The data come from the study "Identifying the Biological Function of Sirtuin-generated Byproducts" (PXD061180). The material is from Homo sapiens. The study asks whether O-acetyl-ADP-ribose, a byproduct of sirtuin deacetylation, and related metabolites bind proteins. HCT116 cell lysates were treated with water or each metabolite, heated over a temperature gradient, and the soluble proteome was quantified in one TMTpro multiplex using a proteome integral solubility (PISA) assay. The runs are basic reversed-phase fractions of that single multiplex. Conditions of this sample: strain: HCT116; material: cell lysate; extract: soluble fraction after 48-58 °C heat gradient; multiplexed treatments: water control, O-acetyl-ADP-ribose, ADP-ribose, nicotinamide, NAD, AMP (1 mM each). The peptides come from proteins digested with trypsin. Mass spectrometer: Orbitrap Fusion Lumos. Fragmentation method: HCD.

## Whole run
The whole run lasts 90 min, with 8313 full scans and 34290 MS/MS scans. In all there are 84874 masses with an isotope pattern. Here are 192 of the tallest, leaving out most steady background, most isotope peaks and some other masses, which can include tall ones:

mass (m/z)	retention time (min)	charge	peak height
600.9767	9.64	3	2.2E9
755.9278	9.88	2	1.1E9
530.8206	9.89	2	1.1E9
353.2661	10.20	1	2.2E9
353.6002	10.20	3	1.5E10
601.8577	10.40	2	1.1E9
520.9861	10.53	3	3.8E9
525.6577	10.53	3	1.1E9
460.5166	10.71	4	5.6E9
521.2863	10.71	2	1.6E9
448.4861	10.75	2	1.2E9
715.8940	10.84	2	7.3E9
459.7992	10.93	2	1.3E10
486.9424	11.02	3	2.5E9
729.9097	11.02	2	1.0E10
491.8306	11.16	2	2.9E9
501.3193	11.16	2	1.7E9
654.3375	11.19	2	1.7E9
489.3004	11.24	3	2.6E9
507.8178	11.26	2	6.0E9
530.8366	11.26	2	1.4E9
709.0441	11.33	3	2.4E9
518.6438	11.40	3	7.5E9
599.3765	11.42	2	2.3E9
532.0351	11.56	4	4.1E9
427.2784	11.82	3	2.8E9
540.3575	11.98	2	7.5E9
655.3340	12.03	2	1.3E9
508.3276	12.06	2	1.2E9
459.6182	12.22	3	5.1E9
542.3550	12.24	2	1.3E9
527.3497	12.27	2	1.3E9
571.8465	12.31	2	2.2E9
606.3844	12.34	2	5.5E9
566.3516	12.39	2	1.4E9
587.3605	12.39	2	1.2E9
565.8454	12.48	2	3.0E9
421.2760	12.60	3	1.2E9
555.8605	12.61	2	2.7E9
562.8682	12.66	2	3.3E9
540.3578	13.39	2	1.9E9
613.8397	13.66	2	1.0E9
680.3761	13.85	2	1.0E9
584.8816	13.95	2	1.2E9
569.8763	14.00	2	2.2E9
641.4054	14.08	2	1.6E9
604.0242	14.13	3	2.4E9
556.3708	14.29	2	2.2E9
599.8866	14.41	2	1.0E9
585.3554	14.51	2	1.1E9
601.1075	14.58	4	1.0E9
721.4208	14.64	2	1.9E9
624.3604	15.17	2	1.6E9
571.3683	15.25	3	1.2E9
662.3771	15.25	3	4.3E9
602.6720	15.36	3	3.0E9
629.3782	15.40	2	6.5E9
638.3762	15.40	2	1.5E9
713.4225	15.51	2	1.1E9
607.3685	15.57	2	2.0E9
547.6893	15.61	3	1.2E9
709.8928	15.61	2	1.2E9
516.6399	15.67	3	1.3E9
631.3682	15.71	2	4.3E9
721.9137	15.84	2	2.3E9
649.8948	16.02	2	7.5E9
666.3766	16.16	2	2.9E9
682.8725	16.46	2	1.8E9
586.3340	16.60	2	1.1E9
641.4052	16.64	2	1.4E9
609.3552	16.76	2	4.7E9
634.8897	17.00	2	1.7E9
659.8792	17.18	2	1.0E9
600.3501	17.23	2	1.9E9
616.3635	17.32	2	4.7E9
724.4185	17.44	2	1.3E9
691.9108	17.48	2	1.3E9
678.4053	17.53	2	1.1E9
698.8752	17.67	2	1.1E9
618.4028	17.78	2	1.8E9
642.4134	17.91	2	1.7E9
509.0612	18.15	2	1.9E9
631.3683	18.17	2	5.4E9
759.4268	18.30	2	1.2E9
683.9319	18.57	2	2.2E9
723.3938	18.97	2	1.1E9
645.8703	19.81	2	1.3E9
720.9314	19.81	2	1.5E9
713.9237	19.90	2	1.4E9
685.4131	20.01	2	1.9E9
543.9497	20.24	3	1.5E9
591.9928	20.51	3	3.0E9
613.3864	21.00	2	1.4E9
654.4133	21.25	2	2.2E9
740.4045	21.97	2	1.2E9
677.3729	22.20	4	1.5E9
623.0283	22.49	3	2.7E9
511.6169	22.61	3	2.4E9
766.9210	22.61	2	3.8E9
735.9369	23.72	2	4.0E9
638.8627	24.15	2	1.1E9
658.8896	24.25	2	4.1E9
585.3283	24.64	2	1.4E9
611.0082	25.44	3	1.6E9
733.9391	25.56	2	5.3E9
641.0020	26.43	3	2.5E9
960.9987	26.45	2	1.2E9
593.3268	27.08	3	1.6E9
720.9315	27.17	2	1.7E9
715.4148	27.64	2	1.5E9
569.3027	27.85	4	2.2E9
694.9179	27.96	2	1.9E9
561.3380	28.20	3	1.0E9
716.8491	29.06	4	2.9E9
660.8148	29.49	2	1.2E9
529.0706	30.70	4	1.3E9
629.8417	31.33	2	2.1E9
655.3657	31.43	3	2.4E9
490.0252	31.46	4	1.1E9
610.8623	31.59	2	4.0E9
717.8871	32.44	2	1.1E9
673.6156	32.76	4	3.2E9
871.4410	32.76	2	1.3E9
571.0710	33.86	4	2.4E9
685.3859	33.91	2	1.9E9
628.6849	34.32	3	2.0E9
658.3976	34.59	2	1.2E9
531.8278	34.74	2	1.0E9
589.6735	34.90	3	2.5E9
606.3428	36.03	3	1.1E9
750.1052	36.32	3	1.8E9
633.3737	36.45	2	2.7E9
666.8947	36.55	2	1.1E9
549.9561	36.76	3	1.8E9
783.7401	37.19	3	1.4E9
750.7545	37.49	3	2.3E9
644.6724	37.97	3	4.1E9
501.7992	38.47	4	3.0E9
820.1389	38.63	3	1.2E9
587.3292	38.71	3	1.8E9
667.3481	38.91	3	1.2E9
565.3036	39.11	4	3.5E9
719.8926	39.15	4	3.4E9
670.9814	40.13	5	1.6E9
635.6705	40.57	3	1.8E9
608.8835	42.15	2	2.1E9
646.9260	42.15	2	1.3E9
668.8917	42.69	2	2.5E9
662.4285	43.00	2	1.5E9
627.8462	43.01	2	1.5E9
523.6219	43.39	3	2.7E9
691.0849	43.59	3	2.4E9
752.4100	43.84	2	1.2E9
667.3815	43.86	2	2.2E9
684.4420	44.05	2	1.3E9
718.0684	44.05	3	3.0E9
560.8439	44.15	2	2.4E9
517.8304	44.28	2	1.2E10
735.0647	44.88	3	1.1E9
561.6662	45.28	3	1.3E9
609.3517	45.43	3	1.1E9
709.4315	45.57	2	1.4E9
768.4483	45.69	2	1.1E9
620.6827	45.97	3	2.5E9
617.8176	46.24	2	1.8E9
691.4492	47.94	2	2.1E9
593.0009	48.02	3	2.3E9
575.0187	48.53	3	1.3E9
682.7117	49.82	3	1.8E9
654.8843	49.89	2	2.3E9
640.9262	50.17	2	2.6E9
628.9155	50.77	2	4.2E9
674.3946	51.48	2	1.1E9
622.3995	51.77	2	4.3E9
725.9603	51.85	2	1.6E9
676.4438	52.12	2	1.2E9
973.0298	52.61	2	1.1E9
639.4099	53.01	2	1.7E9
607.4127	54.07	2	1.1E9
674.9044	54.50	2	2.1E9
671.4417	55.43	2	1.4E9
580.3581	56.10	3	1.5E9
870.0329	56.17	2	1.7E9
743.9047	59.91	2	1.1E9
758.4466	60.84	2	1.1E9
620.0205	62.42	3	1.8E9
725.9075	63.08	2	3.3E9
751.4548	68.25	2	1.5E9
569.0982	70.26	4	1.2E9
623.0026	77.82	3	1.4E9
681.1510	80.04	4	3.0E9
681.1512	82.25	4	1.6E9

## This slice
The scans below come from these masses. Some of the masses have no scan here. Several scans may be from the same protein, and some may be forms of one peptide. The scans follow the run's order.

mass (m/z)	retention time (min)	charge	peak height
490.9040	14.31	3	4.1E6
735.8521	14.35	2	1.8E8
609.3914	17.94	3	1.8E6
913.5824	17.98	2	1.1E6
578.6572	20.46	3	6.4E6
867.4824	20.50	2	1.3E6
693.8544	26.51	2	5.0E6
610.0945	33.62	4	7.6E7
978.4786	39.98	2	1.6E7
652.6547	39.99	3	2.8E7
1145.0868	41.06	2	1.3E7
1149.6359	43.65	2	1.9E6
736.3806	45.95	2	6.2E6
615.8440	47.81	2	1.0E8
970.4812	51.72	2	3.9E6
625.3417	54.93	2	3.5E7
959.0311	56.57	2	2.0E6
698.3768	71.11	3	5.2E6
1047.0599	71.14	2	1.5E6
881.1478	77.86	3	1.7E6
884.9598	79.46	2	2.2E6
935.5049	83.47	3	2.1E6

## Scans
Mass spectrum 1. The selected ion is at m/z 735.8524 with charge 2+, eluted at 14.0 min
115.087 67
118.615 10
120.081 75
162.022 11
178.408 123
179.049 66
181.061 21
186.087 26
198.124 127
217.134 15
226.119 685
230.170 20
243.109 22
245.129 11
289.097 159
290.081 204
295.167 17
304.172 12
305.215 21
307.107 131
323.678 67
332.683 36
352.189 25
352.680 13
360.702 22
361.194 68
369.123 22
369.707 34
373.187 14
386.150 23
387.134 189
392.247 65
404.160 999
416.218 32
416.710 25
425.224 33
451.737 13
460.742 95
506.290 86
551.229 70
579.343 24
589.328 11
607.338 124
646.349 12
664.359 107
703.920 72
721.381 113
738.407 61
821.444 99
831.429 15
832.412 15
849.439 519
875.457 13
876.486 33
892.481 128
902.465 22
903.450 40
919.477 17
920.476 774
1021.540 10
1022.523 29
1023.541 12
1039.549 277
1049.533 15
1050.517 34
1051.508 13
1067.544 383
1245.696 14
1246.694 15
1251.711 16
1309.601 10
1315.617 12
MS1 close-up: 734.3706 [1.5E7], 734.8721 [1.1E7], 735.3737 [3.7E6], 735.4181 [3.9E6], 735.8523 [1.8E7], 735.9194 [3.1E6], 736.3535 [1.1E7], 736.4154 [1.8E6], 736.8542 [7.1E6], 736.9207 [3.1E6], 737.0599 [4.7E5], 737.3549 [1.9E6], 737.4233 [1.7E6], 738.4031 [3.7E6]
Explained peaks: 179.049 (y_1 +C(+57.02)), 307.107 (y_2 +Q), 404.160 (y_3 +P), 551.229 (y_4 +F), 392.247 (b_1 +(+304.21)-S), 506.290 (b_2 +N), 607.338 (b_3 +T), 664.359 (b_4 +G), 721.381 (b_5 +G), 849.439 (b_6 +Q), 920.476 (b_7 +A), 1067.544 (b_8 +F), 289.097 (y_2-H2O), 290.081 (y_2-NH3), 386.150 (y_3-H2O), 387.134 (y_3-NH3), 589.328 (b_3-H2O), 646.349 (b_4-H2O), 831.429 (b_6-H2O), 832.412 (b_6-NH3), 902.465 (b_7-H2O), 903.450 (b_7-NH3), 1049.533 (b_8-H2O), 1050.517 (b_8-NH3), 579.343 (a_3), 821.444 (a_6), 892.481 (a_7), 1039.549 (a_8), 186.087 (internal GQ), 198.124 (internal PQ-CO), 217.134 (internal FP-CO), 226.119 (internal PQ), 243.109 (internal GGQ), 245.129 (internal FP), 373.187 (internal FPQ), 120.081 (imm. F), 305.215 (cleaved tag)
Best match: (+304.21)-SNTGGQAFPQC(+57.02), 99%

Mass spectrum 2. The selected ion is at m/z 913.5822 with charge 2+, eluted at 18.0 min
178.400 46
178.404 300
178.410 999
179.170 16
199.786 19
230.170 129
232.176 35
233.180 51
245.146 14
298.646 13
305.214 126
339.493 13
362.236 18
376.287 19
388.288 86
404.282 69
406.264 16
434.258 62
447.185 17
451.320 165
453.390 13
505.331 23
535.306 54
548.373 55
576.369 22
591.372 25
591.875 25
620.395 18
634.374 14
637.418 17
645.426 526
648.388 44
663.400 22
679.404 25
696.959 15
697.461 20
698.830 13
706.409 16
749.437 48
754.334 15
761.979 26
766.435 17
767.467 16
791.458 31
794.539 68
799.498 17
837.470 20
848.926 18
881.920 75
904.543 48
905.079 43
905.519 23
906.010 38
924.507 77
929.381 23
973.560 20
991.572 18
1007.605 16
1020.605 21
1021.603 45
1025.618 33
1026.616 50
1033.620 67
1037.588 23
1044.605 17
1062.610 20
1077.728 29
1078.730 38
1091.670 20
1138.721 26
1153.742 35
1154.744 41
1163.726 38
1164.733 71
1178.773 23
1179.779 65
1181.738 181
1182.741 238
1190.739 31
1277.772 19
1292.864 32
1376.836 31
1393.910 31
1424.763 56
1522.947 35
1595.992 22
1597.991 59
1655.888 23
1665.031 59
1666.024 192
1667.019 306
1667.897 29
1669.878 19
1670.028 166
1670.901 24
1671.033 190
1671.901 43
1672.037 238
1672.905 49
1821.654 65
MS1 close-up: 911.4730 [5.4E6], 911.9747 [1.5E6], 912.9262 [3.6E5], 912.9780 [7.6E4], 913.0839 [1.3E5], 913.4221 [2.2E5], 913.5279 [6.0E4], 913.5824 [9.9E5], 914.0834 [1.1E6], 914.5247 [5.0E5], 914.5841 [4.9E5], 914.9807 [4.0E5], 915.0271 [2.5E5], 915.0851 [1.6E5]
Explained peaks: 451.320 (y_1 +K(+304.21)), 548.373 (y_2 +P), 645.426 (y_3 +P), 1077.728 (y_4 +K(+304.21)), 1178.773 (y_5 +T), 696.959 (y_7^2+ +TI), 434.258 (b_1 +(+304.21)-E), 535.306 (b_2 +T), 648.388 (b_3 +I), 749.437 (b_4 +T), 1181.738 (b_5 +K(+304.21)), 591.372 (b_5^2+), 1163.726 (b_5-H2O), 406.264 (a_1), 620.395 (a_3), 1153.742 (a_5), 305.214 (cleaved tag), 591.875 (b_5^2+ 13C), 697.461 (y_7^2+ 13C), 1078.730 (y_4 13C), 1154.744 (a_5 13C), 1182.741 (b_5 13C)
Best match: (+304.21)-ETITK(+304.21)PPK(+304.21), 99%

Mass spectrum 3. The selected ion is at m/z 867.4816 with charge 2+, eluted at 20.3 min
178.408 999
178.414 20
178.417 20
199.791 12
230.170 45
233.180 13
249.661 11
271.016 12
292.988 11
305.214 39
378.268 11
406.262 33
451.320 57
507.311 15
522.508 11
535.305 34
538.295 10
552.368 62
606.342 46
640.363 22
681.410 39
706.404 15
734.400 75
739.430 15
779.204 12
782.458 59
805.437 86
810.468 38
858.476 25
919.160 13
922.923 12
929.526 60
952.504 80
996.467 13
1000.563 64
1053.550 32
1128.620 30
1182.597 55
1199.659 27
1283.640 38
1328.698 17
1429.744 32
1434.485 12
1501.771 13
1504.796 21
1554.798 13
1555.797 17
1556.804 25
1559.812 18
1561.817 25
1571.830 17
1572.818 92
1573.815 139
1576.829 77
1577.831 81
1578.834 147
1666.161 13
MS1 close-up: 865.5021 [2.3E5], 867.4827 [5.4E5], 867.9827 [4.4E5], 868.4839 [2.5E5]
Explained peaks: 451.320 (y_1 +K(+304.21)), 552.368 (y_2 +T), 681.410 (y_3 +E), 782.458 (y_4 +T), 929.526 (y_5 +F), 1000.563 (y_6 +A), 1128.620 (y_7 +Q), 1199.659 (y_8 +A), 1328.698 (y_9 +E), 406.262 (b_1 +(+304.21)-T), 535.305 (b_2 +E), 606.342 (b_3 +A), 734.400 (b_4 +Q), 805.437 (b_5 +A), 952.504 (b_6 +F), 1053.550 (b_7 +T), 1182.597 (b_8 +E), 1283.640 (b_9 +T), 378.268 (a_1), 507.311 (a_2), 706.404 (a_4), 858.476 (prec-H2O^2+), 305.214 (cleaved tag)
Best match: (+304.21)-TEAQAFTETK(+304.21), 99%

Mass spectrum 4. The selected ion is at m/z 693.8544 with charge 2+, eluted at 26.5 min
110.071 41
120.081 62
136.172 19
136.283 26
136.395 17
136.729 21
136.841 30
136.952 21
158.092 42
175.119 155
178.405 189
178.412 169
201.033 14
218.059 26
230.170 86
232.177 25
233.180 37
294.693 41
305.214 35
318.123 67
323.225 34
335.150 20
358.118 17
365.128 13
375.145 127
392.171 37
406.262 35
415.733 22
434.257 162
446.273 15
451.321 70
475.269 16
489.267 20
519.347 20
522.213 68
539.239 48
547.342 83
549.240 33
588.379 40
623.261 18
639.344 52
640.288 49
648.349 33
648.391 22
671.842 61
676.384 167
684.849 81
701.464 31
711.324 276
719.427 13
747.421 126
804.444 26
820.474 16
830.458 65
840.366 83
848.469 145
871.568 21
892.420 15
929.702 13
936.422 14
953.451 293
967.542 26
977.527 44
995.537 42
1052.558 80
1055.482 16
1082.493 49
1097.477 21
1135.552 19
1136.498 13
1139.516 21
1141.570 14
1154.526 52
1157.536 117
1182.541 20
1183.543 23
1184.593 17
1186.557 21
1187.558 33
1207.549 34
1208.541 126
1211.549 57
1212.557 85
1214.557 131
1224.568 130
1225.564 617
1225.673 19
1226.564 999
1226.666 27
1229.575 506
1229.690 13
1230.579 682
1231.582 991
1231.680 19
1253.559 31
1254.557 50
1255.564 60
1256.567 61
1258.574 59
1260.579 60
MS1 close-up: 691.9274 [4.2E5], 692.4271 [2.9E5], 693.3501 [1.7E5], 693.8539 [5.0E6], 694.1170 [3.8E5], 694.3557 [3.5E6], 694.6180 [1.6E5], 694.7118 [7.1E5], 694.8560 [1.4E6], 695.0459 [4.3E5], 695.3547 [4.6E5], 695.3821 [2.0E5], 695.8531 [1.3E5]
Explained peaks: 175.119 (y_1 +R), 335.150 (y_2 +C(+57.02)), 392.171 (y_3 +G), 539.239 (y_4 +F), 640.288 (y_5 +T), 711.324 (y_6 +A), 840.366 (y_7 +E), 953.451 (y_8 +L), 434.257 (b_1 +(+304.21)-E), 547.342 (b_2 +L), 676.384 (b_3 +E), 747.421 (b_4 +A), 848.469 (b_5 +T), 995.537 (b_6 +F), 1052.558 (b_7 +G), 158.092 (y_1-NH3), 318.123 (y_2-NH3), 375.145 (y_3-NH3), 522.213 (y_4-NH3), 623.261 (y_5-NH3), 936.422 (y_8-NH3), 830.458 (b_5-H2O), 977.527 (b_6-H2O), 406.262 (a_1), 519.347 (a_2), 648.391 (a_3), 719.427 (a_4), 820.474 (a_5), 967.542 (a_6), 684.849 (prec-H2O^2+), 365.128 (internal FGC(+57.02)), 120.081 (imm. F), 305.214 (cleaved tag)
Best match: (+304.21)-ELEATFGC(+57.02)R, 99%

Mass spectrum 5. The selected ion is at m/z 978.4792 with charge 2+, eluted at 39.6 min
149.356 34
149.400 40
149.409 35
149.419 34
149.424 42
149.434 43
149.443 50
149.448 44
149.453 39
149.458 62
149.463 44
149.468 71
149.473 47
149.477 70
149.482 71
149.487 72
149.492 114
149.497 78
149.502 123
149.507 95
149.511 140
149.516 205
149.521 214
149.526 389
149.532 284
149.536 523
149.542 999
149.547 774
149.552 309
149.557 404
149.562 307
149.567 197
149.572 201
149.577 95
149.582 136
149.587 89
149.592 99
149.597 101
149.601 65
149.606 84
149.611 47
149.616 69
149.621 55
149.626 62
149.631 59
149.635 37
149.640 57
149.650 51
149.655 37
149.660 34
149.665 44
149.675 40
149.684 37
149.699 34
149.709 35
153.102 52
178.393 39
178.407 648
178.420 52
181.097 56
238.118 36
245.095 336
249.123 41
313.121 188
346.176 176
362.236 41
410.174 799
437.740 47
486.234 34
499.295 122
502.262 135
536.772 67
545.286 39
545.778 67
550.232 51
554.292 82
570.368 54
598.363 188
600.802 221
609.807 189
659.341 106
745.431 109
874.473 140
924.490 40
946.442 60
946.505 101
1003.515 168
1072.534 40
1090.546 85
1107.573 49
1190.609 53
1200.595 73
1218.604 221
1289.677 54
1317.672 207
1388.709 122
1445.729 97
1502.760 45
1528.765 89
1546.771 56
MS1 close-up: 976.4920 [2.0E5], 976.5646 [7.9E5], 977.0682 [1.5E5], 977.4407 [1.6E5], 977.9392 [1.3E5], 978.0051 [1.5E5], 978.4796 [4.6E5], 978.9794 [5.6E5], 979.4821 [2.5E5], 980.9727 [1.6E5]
Explained peaks: 313.121 (y_2 +M(+15.99)F), 410.174 (y_3 +P), 362.236 (b_1 +(+304.21)-G), 499.295 (b_2 +H), 598.363 (b_3 +V), 745.431 (b_4 +F), 874.473 (b_5 +E), 1003.515 (b_6 +E), 1090.546 (b_7 +S), 545.778 (b_7^2+), 1218.604 (b_8 +Q), 609.807 (b_8^2+), 1317.672 (b_9 +V), 659.341 (b_9^2+), 1388.709 (b_10 +A), 1445.729 (b_11 +G), 1546.771 (b_12 +T), 249.123 (y_2-CH4SO), 346.176 (y_3-CH4SO), 550.232 (y_5-H2O), 1072.534 (b_7-H2O), 536.772 (b_7-H2O^2+), 1200.595 (b_8-H2O), 600.802 (b_8-H2O^2+), 1528.765 (b_12-H2O), 570.368 (a_3), 1190.609 (a_8), 1289.677 (a_9)
Best match: (+304.21)-GHVFEESQVAGTPM(+15.99)F, 99%

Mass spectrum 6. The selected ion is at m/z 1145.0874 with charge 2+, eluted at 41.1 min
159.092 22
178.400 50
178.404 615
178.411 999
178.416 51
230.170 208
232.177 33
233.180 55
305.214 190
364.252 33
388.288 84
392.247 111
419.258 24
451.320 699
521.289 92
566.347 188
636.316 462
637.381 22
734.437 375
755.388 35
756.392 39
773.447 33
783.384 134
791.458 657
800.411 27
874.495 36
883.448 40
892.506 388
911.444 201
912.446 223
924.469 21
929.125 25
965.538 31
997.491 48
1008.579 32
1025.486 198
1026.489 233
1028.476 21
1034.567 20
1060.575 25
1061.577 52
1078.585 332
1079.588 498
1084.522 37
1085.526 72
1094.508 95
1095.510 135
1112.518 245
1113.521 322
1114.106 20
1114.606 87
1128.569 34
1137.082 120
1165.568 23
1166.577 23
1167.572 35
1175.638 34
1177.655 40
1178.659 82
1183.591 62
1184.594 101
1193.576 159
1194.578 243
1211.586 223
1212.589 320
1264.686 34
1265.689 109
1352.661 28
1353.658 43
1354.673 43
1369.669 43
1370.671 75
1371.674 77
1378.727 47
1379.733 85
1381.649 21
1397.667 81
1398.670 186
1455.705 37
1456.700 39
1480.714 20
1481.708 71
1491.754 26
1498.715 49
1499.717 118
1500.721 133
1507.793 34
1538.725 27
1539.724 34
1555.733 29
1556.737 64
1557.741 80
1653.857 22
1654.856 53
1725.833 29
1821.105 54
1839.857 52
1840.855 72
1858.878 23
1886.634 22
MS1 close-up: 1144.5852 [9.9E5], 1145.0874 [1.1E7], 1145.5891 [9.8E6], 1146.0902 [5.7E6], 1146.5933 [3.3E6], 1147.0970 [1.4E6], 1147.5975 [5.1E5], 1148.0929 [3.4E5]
Explained peaks: 451.320 (y_1 +K(+304.21)), 566.347 (y_2 +D), 637.381 (y_3 +A), 734.437 (y_4 +P), 791.458 (y_5 +G), 892.506 (y_6 +T), 1078.585 (y_7 +W), 1177.655 (y_8 +V), 1264.686 (y_9 +S), 1378.727 (y_10 +N), 1653.857 (y_12 +FQ), 392.247 (b_1 +(+304.21)-S), 521.289 (b_2 +E), 636.316 (b_3 +D), 783.384 (b_4 +F), 911.444 (b_5 +Q), 1025.486 (b_6 +N), 1112.518 (b_7 +S), 1211.586 (b_8 +V), 1397.667 (b_9 +W), 1498.715 (b_10 +T), 1555.733 (b_11 +G), 773.447 (y_5-H2O), 874.495 (y_6-H2O), 1060.575 (y_7-H2O), 1094.508 (b_7-H2O), 1193.576 (b_8-H2O), 1480.714 (b_10-H2O), 364.252 (a_1), 755.388 (a_4), 883.448 (a_5), 997.491 (a_6), 1084.522 (a_7), 1183.591 (a_8), 1369.669 (a_9), 159.092 (imm. W), 305.214 (cleaved tag), 912.446 (b_5 13C), 1026.489 (b_6 13C), 1113.521 (b_7 13C), 1212.589 (b_8 13C)
Best match: (+304.21)-SEDFQNSVWTGPADK(+304.21), 99%

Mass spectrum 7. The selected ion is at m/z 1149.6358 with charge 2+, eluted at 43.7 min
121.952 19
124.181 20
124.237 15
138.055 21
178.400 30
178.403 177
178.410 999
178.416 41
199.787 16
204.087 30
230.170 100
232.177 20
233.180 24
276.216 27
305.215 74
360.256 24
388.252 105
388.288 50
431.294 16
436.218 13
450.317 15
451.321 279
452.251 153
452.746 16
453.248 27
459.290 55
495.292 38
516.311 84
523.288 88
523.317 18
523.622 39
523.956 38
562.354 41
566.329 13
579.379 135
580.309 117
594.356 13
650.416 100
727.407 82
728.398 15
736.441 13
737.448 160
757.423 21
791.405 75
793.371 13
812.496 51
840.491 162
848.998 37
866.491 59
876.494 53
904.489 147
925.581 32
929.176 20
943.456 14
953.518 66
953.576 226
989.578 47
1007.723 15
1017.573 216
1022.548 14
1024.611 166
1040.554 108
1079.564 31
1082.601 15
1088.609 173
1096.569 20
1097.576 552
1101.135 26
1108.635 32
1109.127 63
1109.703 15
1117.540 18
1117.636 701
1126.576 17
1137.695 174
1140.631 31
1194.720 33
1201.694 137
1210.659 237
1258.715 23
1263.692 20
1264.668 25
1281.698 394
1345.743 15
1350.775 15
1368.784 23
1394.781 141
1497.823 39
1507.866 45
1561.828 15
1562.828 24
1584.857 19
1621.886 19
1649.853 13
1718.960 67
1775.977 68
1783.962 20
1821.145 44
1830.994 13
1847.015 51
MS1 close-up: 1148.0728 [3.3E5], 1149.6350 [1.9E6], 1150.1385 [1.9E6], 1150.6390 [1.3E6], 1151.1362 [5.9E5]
Explained peaks: 451.321 (y_1 +K(+304.21)), 579.379 (y_2 +Q), 650.416 (y_3 +A), 737.448 (y_4 +S), 866.491 (y_5 +E), 953.518 (y_6 +S), 1040.554 (y_7 +S), 1097.576 (y_8 +G), 1210.659 (y_9 +I), 1281.698 (y_10 +A), 1394.781 (y_11 +I), 1507.866 (y_12 +L), 1718.960 (y_14 +PN), 1775.977 (y_15 +G), 1847.015 (y_16 +A), 452.251 (b_1 +(+304.21)-M(+15.99)), 523.288 (b_2 +A), 580.309 (b_3 +G), 791.405 (b_5 +PN), 904.489 (b_6 +L), 1017.573 (b_7 +I), 1088.609 (b_8 +A), 1201.694 (b_9 +I), 1258.715 (b_10 +G), 1345.743 (b_11 +S), 1561.828 (b_13 +SE), 562.354 (y_2-NH3), 1022.548 (y_7-H2O), 1079.564 (y_8-H2O), 1263.692 (y_10-H2O), 1264.668 (y_10-NH3), 459.290 (b_2-CH4SO), 516.311 (b_3-CH4SO), 727.407 (b_5-CH4SO), 840.491 (b_6-CH4SO), 953.576 (b_7-CH4SO), 1024.611 (b_8-CH4SO), 1137.695 (b_9-CH4SO), 1194.720 (b_10-CH4SO), 1368.784 (b_12-CH4SO), 1497.823 (b_13-CH4SO), 1584.857 (b_14-CH4SO), 1783.962 (b_16-CH4SO), 495.292 (a_2), 876.494 (a_6), 989.578 (a_7), 1117.636 (prec-CH4SO^2+), 1140.631 (prec-H2O^2+), 305.215 (cleaved tag), 1562.828 (b_13 13C)
Best match: (+304.21)-M(+15.99)AGPNLIAIGSSESAQK(+304.21), 99%

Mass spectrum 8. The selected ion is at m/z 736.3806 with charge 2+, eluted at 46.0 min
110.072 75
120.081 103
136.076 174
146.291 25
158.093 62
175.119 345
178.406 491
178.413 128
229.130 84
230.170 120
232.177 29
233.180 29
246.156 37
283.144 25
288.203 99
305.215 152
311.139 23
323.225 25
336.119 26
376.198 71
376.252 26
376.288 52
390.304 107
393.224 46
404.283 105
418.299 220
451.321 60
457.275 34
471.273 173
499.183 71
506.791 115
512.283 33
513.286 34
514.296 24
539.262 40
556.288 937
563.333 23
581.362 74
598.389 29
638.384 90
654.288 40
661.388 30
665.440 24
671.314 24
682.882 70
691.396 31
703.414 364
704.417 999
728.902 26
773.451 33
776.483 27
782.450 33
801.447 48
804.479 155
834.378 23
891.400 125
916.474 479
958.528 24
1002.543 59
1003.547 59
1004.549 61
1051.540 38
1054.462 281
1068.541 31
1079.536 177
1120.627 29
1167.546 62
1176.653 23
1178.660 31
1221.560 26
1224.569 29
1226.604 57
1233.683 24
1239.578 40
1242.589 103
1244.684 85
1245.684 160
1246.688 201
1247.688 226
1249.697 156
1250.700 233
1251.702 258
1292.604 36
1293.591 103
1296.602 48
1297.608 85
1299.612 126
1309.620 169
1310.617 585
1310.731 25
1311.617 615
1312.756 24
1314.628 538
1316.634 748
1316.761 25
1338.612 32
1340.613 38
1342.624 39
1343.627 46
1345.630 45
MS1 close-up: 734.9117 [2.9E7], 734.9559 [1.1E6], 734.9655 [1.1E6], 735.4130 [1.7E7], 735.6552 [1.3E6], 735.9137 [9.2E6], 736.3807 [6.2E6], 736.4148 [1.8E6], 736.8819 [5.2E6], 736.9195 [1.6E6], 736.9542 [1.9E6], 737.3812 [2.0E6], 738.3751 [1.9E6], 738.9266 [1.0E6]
Explained peaks: 175.119 (y_1 +R), 246.156 (y_2 +A), 393.224 (y_3 +F), 556.288 (y_4 +Y), 671.314 (y_5 +D), 834.378 (y_6 +Y), 891.400 (y_7 +G), 1054.462 (y_8 +Y), 418.299 (b_1 +(+304.21)-L), 581.362 (b_2 +Y), 638.384 (b_3 +G), 801.447 (b_4 +Y), 916.474 (b_5 +D), 1079.536 (b_6 +Y), 1226.604 (b_7 +F), 158.093 (y_1-NH3), 229.130 (y_2-NH3), 376.198 (y_3-NH3), 539.262 (y_4-NH3), 654.288 (y_5-NH3), 390.304 (a_1), 773.451 (a_4), 1051.540 (a_6), 336.119 (internal GYD), 499.183 (internal YGYD), 120.081 (imm. F), 136.076 (imm. Y), 305.215 (cleaved tag)
Best match: (+304.21)-LYGYDYFAR, 99%

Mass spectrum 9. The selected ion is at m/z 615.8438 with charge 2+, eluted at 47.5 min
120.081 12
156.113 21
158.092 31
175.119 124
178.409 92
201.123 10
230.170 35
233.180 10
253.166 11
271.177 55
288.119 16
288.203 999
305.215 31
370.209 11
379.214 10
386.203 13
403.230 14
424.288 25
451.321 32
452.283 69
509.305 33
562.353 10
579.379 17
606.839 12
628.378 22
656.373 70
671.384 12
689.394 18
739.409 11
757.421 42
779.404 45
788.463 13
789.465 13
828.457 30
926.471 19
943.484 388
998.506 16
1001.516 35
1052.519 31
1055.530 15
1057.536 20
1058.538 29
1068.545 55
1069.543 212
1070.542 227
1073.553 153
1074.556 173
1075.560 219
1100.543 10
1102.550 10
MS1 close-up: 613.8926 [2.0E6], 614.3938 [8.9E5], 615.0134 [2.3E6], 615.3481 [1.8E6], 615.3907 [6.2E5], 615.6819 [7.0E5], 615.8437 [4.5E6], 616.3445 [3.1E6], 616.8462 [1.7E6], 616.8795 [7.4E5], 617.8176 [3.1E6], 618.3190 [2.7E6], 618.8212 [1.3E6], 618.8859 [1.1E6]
Explained peaks: 175.119 (y_1 +R), 288.203 (y_2 +L), 403.230 (y_3 +D), 779.404 (y_7), 452.283 (b_1 +(+304.21)-F), 509.305 (b_2 +G), 656.373 (b_3 +F), 757.421 (b_4 +T), 828.457 (b_5 +A), 943.484 (b_6 +D), 158.092 (y_1-NH3), 271.177 (y_2-NH3), 386.203 (y_3-NH3), 739.409 (b_4-H2O), 424.288 (a_1), 628.378 (a_3), 606.839 (prec-H2O^2+), 288.119 (internal TAD), 120.081 (imm. F), 305.215 (cleaved tag)
Best match: (+304.21)-FGFTADLR, 99%

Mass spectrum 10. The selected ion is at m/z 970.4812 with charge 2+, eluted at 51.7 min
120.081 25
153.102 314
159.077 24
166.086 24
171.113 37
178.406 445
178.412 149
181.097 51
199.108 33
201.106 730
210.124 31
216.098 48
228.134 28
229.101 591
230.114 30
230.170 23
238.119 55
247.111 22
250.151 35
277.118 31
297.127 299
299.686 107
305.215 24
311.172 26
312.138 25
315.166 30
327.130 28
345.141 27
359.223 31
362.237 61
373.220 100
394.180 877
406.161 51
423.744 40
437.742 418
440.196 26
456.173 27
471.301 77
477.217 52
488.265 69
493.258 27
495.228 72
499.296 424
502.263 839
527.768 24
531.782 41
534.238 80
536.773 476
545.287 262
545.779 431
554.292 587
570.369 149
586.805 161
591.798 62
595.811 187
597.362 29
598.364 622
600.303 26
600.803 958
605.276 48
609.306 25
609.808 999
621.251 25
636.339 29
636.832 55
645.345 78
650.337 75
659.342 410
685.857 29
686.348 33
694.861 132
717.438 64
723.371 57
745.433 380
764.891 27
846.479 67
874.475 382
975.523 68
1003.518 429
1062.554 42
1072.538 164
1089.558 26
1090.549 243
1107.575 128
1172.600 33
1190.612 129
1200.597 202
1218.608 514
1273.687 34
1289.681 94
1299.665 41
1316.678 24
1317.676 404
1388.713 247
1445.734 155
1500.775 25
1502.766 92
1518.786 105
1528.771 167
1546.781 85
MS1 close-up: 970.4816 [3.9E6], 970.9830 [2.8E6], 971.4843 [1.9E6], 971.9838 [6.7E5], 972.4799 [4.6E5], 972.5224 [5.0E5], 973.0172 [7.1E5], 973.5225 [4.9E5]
Compared with scan 5, the neutral mass is about 16.00 Da lighter. Recurring here: scan 5's b_7^2+, b_8, b_8^2+, b_9, b_9^2+, b_10, b_11 and b_12. Shifted by that mass: scan 5's y_2 to 297.127, y_3 to 394.180.
Explained peaks: 166.086 (y_1 +F), 297.127 (y_2 +M), 394.180 (y_3 +P), 495.228 (y_4 +T), 362.237 (b_1 +(+304.21)-G), 499.296 (b_2 +H), 598.364 (b_3 +V), 745.433 (b_4 +F), 874.475 (b_5 +E), 1003.518 (b_6 +E), 1090.549 (b_7 +S), 545.779 (b_7^2+), 1218.608 (b_8 +Q), 609.808 (b_8^2+), 1317.676 (b_9 +V), 659.342 (b_9^2+), 1388.713 (b_10 +A), 694.861 (b_10^2+), 1445.734 (b_11 +G), 723.371 (b_11^2+), 1546.781 (b_12 +T), 477.217 (y_4-H2O), 534.238 (y_5-H2O), 605.276 (y_6-H2O), 1072.538 (b_7-H2O), 536.773 (b_7-H2O^2+), 1200.597 (b_8-H2O), 600.803 (b_8-H2O^2+), 1299.665 (b_9-H2O), 650.337 (b_9-H2O^2+), 685.857 (b_10-H2O^2+), 686.348 (b_10-NH3^2+), 1528.771 (b_12-H2O), 764.891 (b_12-H2O^2+), 471.301 (a_2), 570.369 (a_3), 717.438 (a_4), 846.479 (a_5), 975.523 (a_6), 1062.554 (a_7), 1190.612 (a_8), 1289.681 (a_9), 1518.786 (a_12), 159.077 (internal GT), 171.113 (internal VA), 181.097 (internal TP-H2O), 199.108 (internal TP), 201.106 (internal PM-CO), 216.098 (internal SQ), 228.134 (internal QV), 229.101 (internal PM), 230.114 (internal AGT), 277.118 (internal FE), 315.166 (internal SQV), 327.130 (internal ESQ-H2O), 345.141 (internal ESQ), 406.161 (internal FEE), 120.081 (imm. F), 305.215 (cleaved tag)
Best match: (+304.21)-GHVFEESQVAGTPMF, 99%

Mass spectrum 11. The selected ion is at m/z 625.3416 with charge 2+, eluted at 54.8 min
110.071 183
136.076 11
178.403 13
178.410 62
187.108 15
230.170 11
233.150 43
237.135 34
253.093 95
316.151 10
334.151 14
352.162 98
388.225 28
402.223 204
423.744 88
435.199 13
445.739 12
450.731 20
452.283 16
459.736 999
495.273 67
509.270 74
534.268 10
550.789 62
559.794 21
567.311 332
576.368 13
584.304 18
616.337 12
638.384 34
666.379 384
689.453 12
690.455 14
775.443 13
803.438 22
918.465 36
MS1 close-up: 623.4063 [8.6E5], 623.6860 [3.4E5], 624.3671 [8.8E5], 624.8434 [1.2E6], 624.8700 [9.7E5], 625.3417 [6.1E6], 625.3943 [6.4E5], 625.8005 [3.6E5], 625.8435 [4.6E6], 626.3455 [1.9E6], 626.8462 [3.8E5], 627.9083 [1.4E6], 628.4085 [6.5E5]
Explained peaks: 233.150 (y_2 +TL), 584.304 (y_5 +HDV), 452.283 (b_1 +(+304.21)-F), 567.311 (b_2 +D), 666.379 (b_3 +V), 803.438 (b_4 +H), 402.223 (b_4^2+), 918.465 (b_5 +D), 459.736 (b_5^2+), 509.270 (b_6^2+ +V), 559.794 (b_7^2+ +T), 450.731 (b_5-H2O^2+), 550.789 (b_7-H2O^2+), 638.384 (a_3), 775.443 (a_4), 616.337 (prec-H2O^2+), 237.135 (internal VH), 253.093 (internal HD), 316.151 (internal DVT), 352.162 (internal DVH), 110.071 (imm. H)
Best match: (+304.21)-FDVHDVTL, 99%

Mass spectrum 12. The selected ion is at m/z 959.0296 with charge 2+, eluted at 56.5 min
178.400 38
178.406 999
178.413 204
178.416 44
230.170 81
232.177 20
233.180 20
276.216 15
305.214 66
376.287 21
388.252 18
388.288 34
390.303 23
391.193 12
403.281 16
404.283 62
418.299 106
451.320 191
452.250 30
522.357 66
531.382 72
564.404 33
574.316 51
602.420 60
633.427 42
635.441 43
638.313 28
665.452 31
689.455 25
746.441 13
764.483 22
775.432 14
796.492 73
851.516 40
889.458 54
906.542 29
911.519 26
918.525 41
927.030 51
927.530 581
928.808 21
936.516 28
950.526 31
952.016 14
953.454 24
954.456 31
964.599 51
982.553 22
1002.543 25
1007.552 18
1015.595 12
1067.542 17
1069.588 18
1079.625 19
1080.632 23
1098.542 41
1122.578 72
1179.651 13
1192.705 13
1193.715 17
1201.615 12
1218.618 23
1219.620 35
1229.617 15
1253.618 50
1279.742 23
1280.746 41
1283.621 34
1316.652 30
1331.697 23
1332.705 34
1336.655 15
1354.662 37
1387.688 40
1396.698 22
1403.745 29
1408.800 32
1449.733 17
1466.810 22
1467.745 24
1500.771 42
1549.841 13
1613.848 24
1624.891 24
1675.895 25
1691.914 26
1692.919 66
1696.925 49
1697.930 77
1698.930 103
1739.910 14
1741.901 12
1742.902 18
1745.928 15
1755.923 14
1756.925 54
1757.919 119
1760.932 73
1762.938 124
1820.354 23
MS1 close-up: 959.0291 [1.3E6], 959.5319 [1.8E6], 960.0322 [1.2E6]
Explained peaks: 451.320 (y_1 +K(+304.21)), 522.357 (y_2 +A), 635.441 (y_3 +L), 764.483 (y_4 +E), 851.516 (y_5 +S), 964.599 (y_6 +L), 1079.625 (y_7 +D), 1192.705 (y_8 +L), 1279.742 (y_9 +S), 452.250 (b_1 +(+304.21)-M(+15.99)), 638.313 (b_3 +AD), 953.454 (b_6 +SLD), 574.316 (b_3-CH4SO), 889.458 (b_6-CH4SO), 1002.543 (b_7-CH4SO), 1218.618 (b_9-CH4SO), 1331.697 (b_10-CH4SO), 927.030 (prec-CH4SO^2+), 305.214 (cleaved tag), 1080.632 (y_7 13C), 1193.715 (y_8 13C), 1332.705 (b_10-CH4SO 13C)
Best match: (+304.21)-M(+15.99)ADSLDLSELAK(+304.21), 90%

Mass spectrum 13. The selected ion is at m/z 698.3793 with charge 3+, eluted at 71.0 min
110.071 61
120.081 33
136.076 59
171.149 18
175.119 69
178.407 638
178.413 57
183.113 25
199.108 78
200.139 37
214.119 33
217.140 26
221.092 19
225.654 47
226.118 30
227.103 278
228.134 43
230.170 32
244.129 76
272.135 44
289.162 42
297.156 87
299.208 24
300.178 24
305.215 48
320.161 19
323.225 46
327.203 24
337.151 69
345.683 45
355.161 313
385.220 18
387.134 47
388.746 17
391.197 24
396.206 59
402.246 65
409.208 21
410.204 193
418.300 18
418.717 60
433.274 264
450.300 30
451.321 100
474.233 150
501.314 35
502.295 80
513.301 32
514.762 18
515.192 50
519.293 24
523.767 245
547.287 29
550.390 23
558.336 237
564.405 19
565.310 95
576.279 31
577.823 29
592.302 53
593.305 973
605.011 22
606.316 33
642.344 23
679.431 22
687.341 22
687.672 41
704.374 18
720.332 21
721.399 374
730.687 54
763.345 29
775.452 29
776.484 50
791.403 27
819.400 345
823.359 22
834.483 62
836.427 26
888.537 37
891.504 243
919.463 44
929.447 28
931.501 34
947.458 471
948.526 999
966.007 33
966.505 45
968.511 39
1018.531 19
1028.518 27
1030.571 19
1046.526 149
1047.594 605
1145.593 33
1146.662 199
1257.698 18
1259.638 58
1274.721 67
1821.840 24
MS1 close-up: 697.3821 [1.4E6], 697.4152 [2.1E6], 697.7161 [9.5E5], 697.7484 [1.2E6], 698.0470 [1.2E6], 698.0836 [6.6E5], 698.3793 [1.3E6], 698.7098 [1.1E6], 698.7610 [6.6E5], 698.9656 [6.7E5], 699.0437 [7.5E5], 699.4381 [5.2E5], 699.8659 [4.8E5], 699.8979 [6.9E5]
Explained peaks: 175.119 (y_1 +R), 289.162 (y_2 +N), 402.246 (y_3 +L), 501.314 (y_4 +V), 558.336 (y_5 +G), 721.399 (y_6 +Y), 834.483 (y_7 +I), 891.504 (y_8 +G), 948.526 (y_9 +G), 1047.594 (y_10 +V), 1146.662 (y_11 +V), 1274.721 (y_12 +Q), 433.274 (b_1 +(+304.21)-Q), 593.305 (b_2 +C(+57.02)), 819.400 (b_4 +PE), 947.458 (b_5 +Q), 1046.526 (b_6 +V), 1145.593 (b_7 +V), 1259.638 (b_9 +GG), 272.135 (y_2-NH3), 385.220 (y_3-NH3), 704.374 (y_6-NH3), 931.501 (y_9-NH3), 1030.571 (y_10-NH3), 1257.698 (y_12-NH3), 576.279 (b_2-NH3), 929.447 (b_5-H2O), 1028.518 (b_6-H2O), 565.310 (a_2), 791.403 (a_4), 919.463 (a_5), 1018.531 (a_6), 199.108 (internal PE-CO), 200.139 (internal QV-CO), 214.119 (internal VGG), 221.092 (internal YG), 227.103 (internal PE), 228.134 (internal QV), 320.161 (internal YGV), 327.203 (internal QVV), 337.151 (internal PEQ-H2O), 355.161 (internal PEQ), 387.134 (internal C(+57.02)PE), 391.197 (internal GGIY), 515.192 (internal C(+57.02)PEQ), 136.076 (imm. Y), 305.215 (cleaved tag)
Best match: (+304.21)-QC(+57.02)PEQVVGGIYGVLNR, 99%

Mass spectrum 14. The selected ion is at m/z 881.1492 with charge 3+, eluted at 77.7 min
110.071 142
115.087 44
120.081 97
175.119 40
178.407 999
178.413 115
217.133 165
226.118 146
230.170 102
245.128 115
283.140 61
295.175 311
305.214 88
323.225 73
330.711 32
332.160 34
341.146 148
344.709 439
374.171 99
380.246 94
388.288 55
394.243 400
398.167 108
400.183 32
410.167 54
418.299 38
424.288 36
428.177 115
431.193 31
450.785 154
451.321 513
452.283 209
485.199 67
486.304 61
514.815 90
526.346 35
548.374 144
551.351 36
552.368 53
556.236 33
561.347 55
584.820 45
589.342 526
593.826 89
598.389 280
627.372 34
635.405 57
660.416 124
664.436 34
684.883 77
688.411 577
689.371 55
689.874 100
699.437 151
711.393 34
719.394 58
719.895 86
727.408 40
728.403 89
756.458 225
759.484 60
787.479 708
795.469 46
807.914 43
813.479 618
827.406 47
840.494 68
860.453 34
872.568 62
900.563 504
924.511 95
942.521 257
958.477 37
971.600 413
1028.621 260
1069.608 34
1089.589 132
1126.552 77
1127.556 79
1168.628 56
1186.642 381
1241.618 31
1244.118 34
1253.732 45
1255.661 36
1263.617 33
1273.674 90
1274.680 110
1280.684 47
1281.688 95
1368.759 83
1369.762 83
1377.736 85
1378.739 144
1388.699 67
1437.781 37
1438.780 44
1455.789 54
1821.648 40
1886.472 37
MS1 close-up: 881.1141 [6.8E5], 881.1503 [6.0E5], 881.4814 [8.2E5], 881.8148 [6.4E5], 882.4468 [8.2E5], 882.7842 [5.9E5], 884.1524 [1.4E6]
Explained peaks: 451.321 (y_1 +K(+304.21)), 598.389 (y_2 +F), 699.437 (y_3 +T), 756.458 (y_4 +G), 813.479 (y_5 +G), 942.521 (y_6 +E), 1089.589 (y_7 +F), 1186.642 (y_8 +P), 593.826 (y_8^2+), 1273.674 (y_9 +S), 1388.699 (y_10 +D), 452.283 (b_1 +(+304.21)-F), 589.342 (b_2 +H), 295.175 (b_2^2+), 688.411 (b_3 +V), 344.709 (b_3^2+), 787.479 (b_4 +V), 394.243 (b_4^2+), 900.563 (b_5 +I), 450.785 (b_5^2+), 971.600 (b_6 +A), 486.304 (b_6^2+), 1028.621 (b_7 +G), 514.815 (b_7^2+), 1253.732 (b_9 +PQ), 627.372 (b_9^2+), 1368.759 (b_10 +D), 684.883 (b_10^2+), 1455.789 (b_11 +S), 728.403 (b_11^2+), 795.469 (y_5-H2O), 924.511 (y_6-H2O), 1168.628 (y_8-H2O), 584.820 (y_8-H2O^2+), 1255.661 (y_9-H2O), 827.406 (y_13-NH3^2+), 1437.781 (b_11-H2O), 719.394 (b_11-H2O^2+), 424.288 (a_1), 561.347 (a_2), 660.416 (a_3), 759.484 (a_4), 872.568 (a_5), 217.133 (internal PF-CO), 226.118 (internal PQ), 245.128 (internal PF), 283.140 (internal GPQ), 332.160 (internal SPF), 341.146 (internal PQD), 374.171 (internal PFE), 398.167 (internal GPQD), 428.177 (internal PQDS), 431.193 (internal PFEG), 110.071 (imm. H), 120.081 (imm. F), 305.214 (cleaved tag), 719.895 (b_11-H2O^2+ 13C), 1274.680 (y_9 13C), 1369.762 (b_10 13C), 1438.780 (b_11-H2O 13C)
Best match: (+304.21)-FHVVIAGPQDSPFEGGTFK(+304.21), 99%

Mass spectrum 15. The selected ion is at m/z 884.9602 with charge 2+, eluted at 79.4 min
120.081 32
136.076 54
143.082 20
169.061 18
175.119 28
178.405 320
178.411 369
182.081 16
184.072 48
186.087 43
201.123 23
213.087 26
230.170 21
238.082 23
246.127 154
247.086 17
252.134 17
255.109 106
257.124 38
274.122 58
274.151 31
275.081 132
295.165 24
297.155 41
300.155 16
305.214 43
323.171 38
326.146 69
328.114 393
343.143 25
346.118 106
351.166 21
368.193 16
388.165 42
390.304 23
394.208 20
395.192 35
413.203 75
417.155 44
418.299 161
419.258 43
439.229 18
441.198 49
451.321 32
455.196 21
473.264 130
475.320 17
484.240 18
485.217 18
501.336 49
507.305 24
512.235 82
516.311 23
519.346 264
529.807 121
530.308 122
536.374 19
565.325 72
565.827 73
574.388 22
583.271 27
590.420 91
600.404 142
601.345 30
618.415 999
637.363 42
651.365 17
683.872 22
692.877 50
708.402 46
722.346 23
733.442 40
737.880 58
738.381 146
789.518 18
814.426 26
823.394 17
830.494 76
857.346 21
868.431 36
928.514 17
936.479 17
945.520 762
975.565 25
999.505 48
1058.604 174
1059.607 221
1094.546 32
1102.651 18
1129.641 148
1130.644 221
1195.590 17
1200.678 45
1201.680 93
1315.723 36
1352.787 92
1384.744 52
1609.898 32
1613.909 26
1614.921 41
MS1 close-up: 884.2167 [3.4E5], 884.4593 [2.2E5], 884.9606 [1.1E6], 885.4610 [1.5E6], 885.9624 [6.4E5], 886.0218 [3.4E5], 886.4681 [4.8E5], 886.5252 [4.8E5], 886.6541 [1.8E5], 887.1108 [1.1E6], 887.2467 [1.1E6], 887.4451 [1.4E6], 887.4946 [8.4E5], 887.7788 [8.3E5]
Explained peaks: 182.081 (y_1 +Y), 295.165 (y_2 +I), 455.196 (y_3 +C(+57.02)), 418.299 (b_1 +(+304.21)-L), 519.346 (b_2 +T), 618.415 (b_3 +V), 830.494 (b_5 +PD), 945.520 (b_6 +D), 1058.604 (b_7 +I), 1129.641 (b_8 +A), 1200.678 (b_9 +A), 501.336 (b_2-H2O), 600.404 (b_3-H2O), 390.304 (a_1), 590.420 (a_3), 257.124 (internal AAN), 300.155 (internal DIA), 328.114 (internal PDD), 346.118 (internal ANC(+57.02)), 388.165 (internal NC(+57.02)I), 413.203 (internal TVPD), 417.155 (internal AANC(+57.02)), 441.198 (internal PDDI), 512.235 (internal PDDIA), 583.271 (internal PDDIAA), 136.076 (imm. Y), 305.214 (cleaved tag), 1059.607 (b_7 13C)
Best match: (+304.21)-LTVPDDIAANC(+57.02)IY, 99%

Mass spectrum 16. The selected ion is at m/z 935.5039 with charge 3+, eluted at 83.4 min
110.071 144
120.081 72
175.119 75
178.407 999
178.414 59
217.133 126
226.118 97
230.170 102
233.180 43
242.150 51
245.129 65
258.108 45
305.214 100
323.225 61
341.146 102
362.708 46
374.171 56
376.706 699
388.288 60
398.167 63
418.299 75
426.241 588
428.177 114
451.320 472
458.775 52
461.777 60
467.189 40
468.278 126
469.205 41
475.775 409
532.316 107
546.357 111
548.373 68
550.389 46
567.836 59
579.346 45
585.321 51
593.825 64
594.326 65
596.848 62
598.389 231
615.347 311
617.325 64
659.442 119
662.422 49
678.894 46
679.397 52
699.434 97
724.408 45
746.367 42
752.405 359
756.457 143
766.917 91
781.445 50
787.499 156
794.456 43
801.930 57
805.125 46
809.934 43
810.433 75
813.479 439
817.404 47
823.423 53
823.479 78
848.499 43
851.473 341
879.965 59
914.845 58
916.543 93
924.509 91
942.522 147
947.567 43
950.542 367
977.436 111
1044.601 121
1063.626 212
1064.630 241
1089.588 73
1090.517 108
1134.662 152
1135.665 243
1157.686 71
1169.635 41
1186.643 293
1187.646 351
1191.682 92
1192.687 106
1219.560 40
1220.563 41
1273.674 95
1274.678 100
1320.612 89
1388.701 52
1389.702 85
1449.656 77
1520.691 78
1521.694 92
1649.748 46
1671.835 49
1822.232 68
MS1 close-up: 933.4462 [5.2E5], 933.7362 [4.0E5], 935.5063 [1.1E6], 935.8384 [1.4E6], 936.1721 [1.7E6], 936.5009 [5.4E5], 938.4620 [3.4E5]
Relative to scan 14, the neutral mass is about 163.06 Da heavier. Recurring here: that scan's y_4, y_5, y_6, y_7, y_8, y_8^2+, y_9 and y_10. Shifted by that mass, divided by the ion's charge: scan 14's b_1 to 615.347 (b_2 here), b_2 to 752.405 (b_3 here), b_2^2+ to 376.706 (b_3^2+ here), b_3 to 851.473 (b_4 here), b_3^2+ to 426.241 (b_4^2+ here).
Explained peaks: 451.320 (y_1 +K(+304.21)), 598.389 (y_2 +F), 699.434 (y_3 +T), 756.457 (y_4 +G), 813.479 (y_5 +G), 942.522 (y_6 +E), 1089.588 (y_7 +F), 1186.643 (y_8 +P), 593.825 (y_8^2+), 1273.674 (y_9 +S), 1388.701 (y_10 +D), 468.278 (b_1 +(+304.21)-Y), 615.347 (b_2 +F), 752.405 (b_3 +H), 376.706 (b_3^2+), 851.473 (b_4 +V), 426.241 (b_4^2+), 950.542 (b_5 +V), 475.775 (b_5^2+), 1063.626 (b_6 +I), 532.316 (b_6^2+), 1134.662 (b_7 +A), 567.836 (b_7^2+), 1191.682 (b_8 +G), 809.934 (b_12^2+), 924.509 (y_6-H2O), 724.408 (a_3), 823.479 (a_4), 217.133 (internal PF-CO), 226.118 (internal PQ), 242.150 (internal IAG), 245.129 (internal PF), 341.146 (internal PQD), 374.171 (internal PFE), 398.167 (internal GPQD), 428.177 (internal PQDS), 110.071 (imm. H), 120.081 (imm. F), 305.214 (cleaved tag), 594.326 (y_8^2+ 13C), 810.433 (b_12^2+ 13C), 1064.630 (b_6 13C), 1187.646 (y_8 13C), 1192.687 (b_8 13C), 1274.678 (y_9 13C), 1389.702 (y_10 13C)
Best match: (+304.21)-YFHVVIAGPQDSPFEGGTFK(+304.21), 99%

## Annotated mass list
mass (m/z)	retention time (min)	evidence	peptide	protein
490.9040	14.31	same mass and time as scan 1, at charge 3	(+304.21)-SNTGGQAFPQC(+57.02)	EEF2
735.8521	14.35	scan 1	(+304.21)-SNTGGQAFPQC(+57.02)	EEF2
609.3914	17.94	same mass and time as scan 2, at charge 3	(+304.21)-ETITK(+304.21)PPK(+304.21)	EFL1
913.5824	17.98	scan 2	(+304.21)-ETITK(+304.21)PPK(+304.21)	EFL1
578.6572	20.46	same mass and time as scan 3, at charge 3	(+304.21)-TEAQAFTETK(+304.21)	NLRP2
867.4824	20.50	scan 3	(+304.21)-TEAQAFTETK(+304.21)	NLRP2
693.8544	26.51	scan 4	(+304.21)-ELEATFGC(+57.02)R	NLRP2 (or a close relative)
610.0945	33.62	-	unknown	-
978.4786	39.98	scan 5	(+304.21)-GHVFEESQVAGTPM(+15.99)F	EEF2
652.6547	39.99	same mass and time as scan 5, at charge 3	(+304.21)-GHVFEESQVAGTPM(+15.99)F	EEF2
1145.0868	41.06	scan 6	(+304.21)-SEDFQNSVWTGPADK(+304.21)	EFL1
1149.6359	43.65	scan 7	(+304.21)-M(+15.99)AGPNLIAIGSSESAQK(+304.21)	DDAH1
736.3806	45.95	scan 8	(+304.21)-LYGYDYFAR	BPHL
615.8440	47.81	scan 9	(+304.21)-FGFTADLR	EEF2
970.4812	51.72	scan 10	(+304.21)-GHVFEESQVAGTPMF	EEF2
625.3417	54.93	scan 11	(+304.21)-FDVHDVTL	EEF2
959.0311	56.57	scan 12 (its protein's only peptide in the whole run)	(+304.21)-M(+15.99)ADSLDLSELAK(+304.21)	GIT1 (rests on one peptide)
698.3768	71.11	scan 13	(+304.21)-QC(+57.02)PEQVVGGIYGVLNR	EEF2
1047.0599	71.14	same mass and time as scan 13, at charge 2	(+304.21)-QC(+57.02)PEQVVGGIYGVLNR	EEF2
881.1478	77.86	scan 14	(+304.21)-FHVVIAGPQDSPFEGGTFK(+304.21)	UBE2N
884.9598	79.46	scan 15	(+304.21)-LTVPDDIAANC(+57.02)IY	DDAH1
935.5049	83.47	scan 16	(+304.21)-YFHVVIAGPQDSPFEGGTFK(+304.21)	UBE2N

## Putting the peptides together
- Scans 1, 5, 9, 10, 11 and 13: 5 peptides of Elongation factor 2 (EEF2, P13639). These scans cover residues 702-709, 750-765, 768-782 and 794-812 of its 858 residues.
- Scans 2 and 6: 2 peptides of Elongation factor-like GTPase 1 (EFL1, Q7Z2Z2). These scans cover residues 694-701 and 840-854 of its 1120 residues.
- Scans 3 and 4: 2 peptides of NACHT, LRR and PYD domains-containing protein 2 (NLRP2, Q9NX02). These scans cover residues 129-138 and 568-576 of its 1062 residues. 1 of the peptides could also come from a close relative.
- Scans 7 and 15: 2 peptides of N(G),N(G)-dimethylarginine dimethylaminohydrolase 1 (DDAH1, O94760). These scans cover residues 180-196 and 212-224 of its 285 residues.
- Scans 14 and 16: 2 peptides of Ubiquitin-conjugating enzyme E2 N (UBE2N, P61088). These scans cover residues 34-53 of its 152 residues.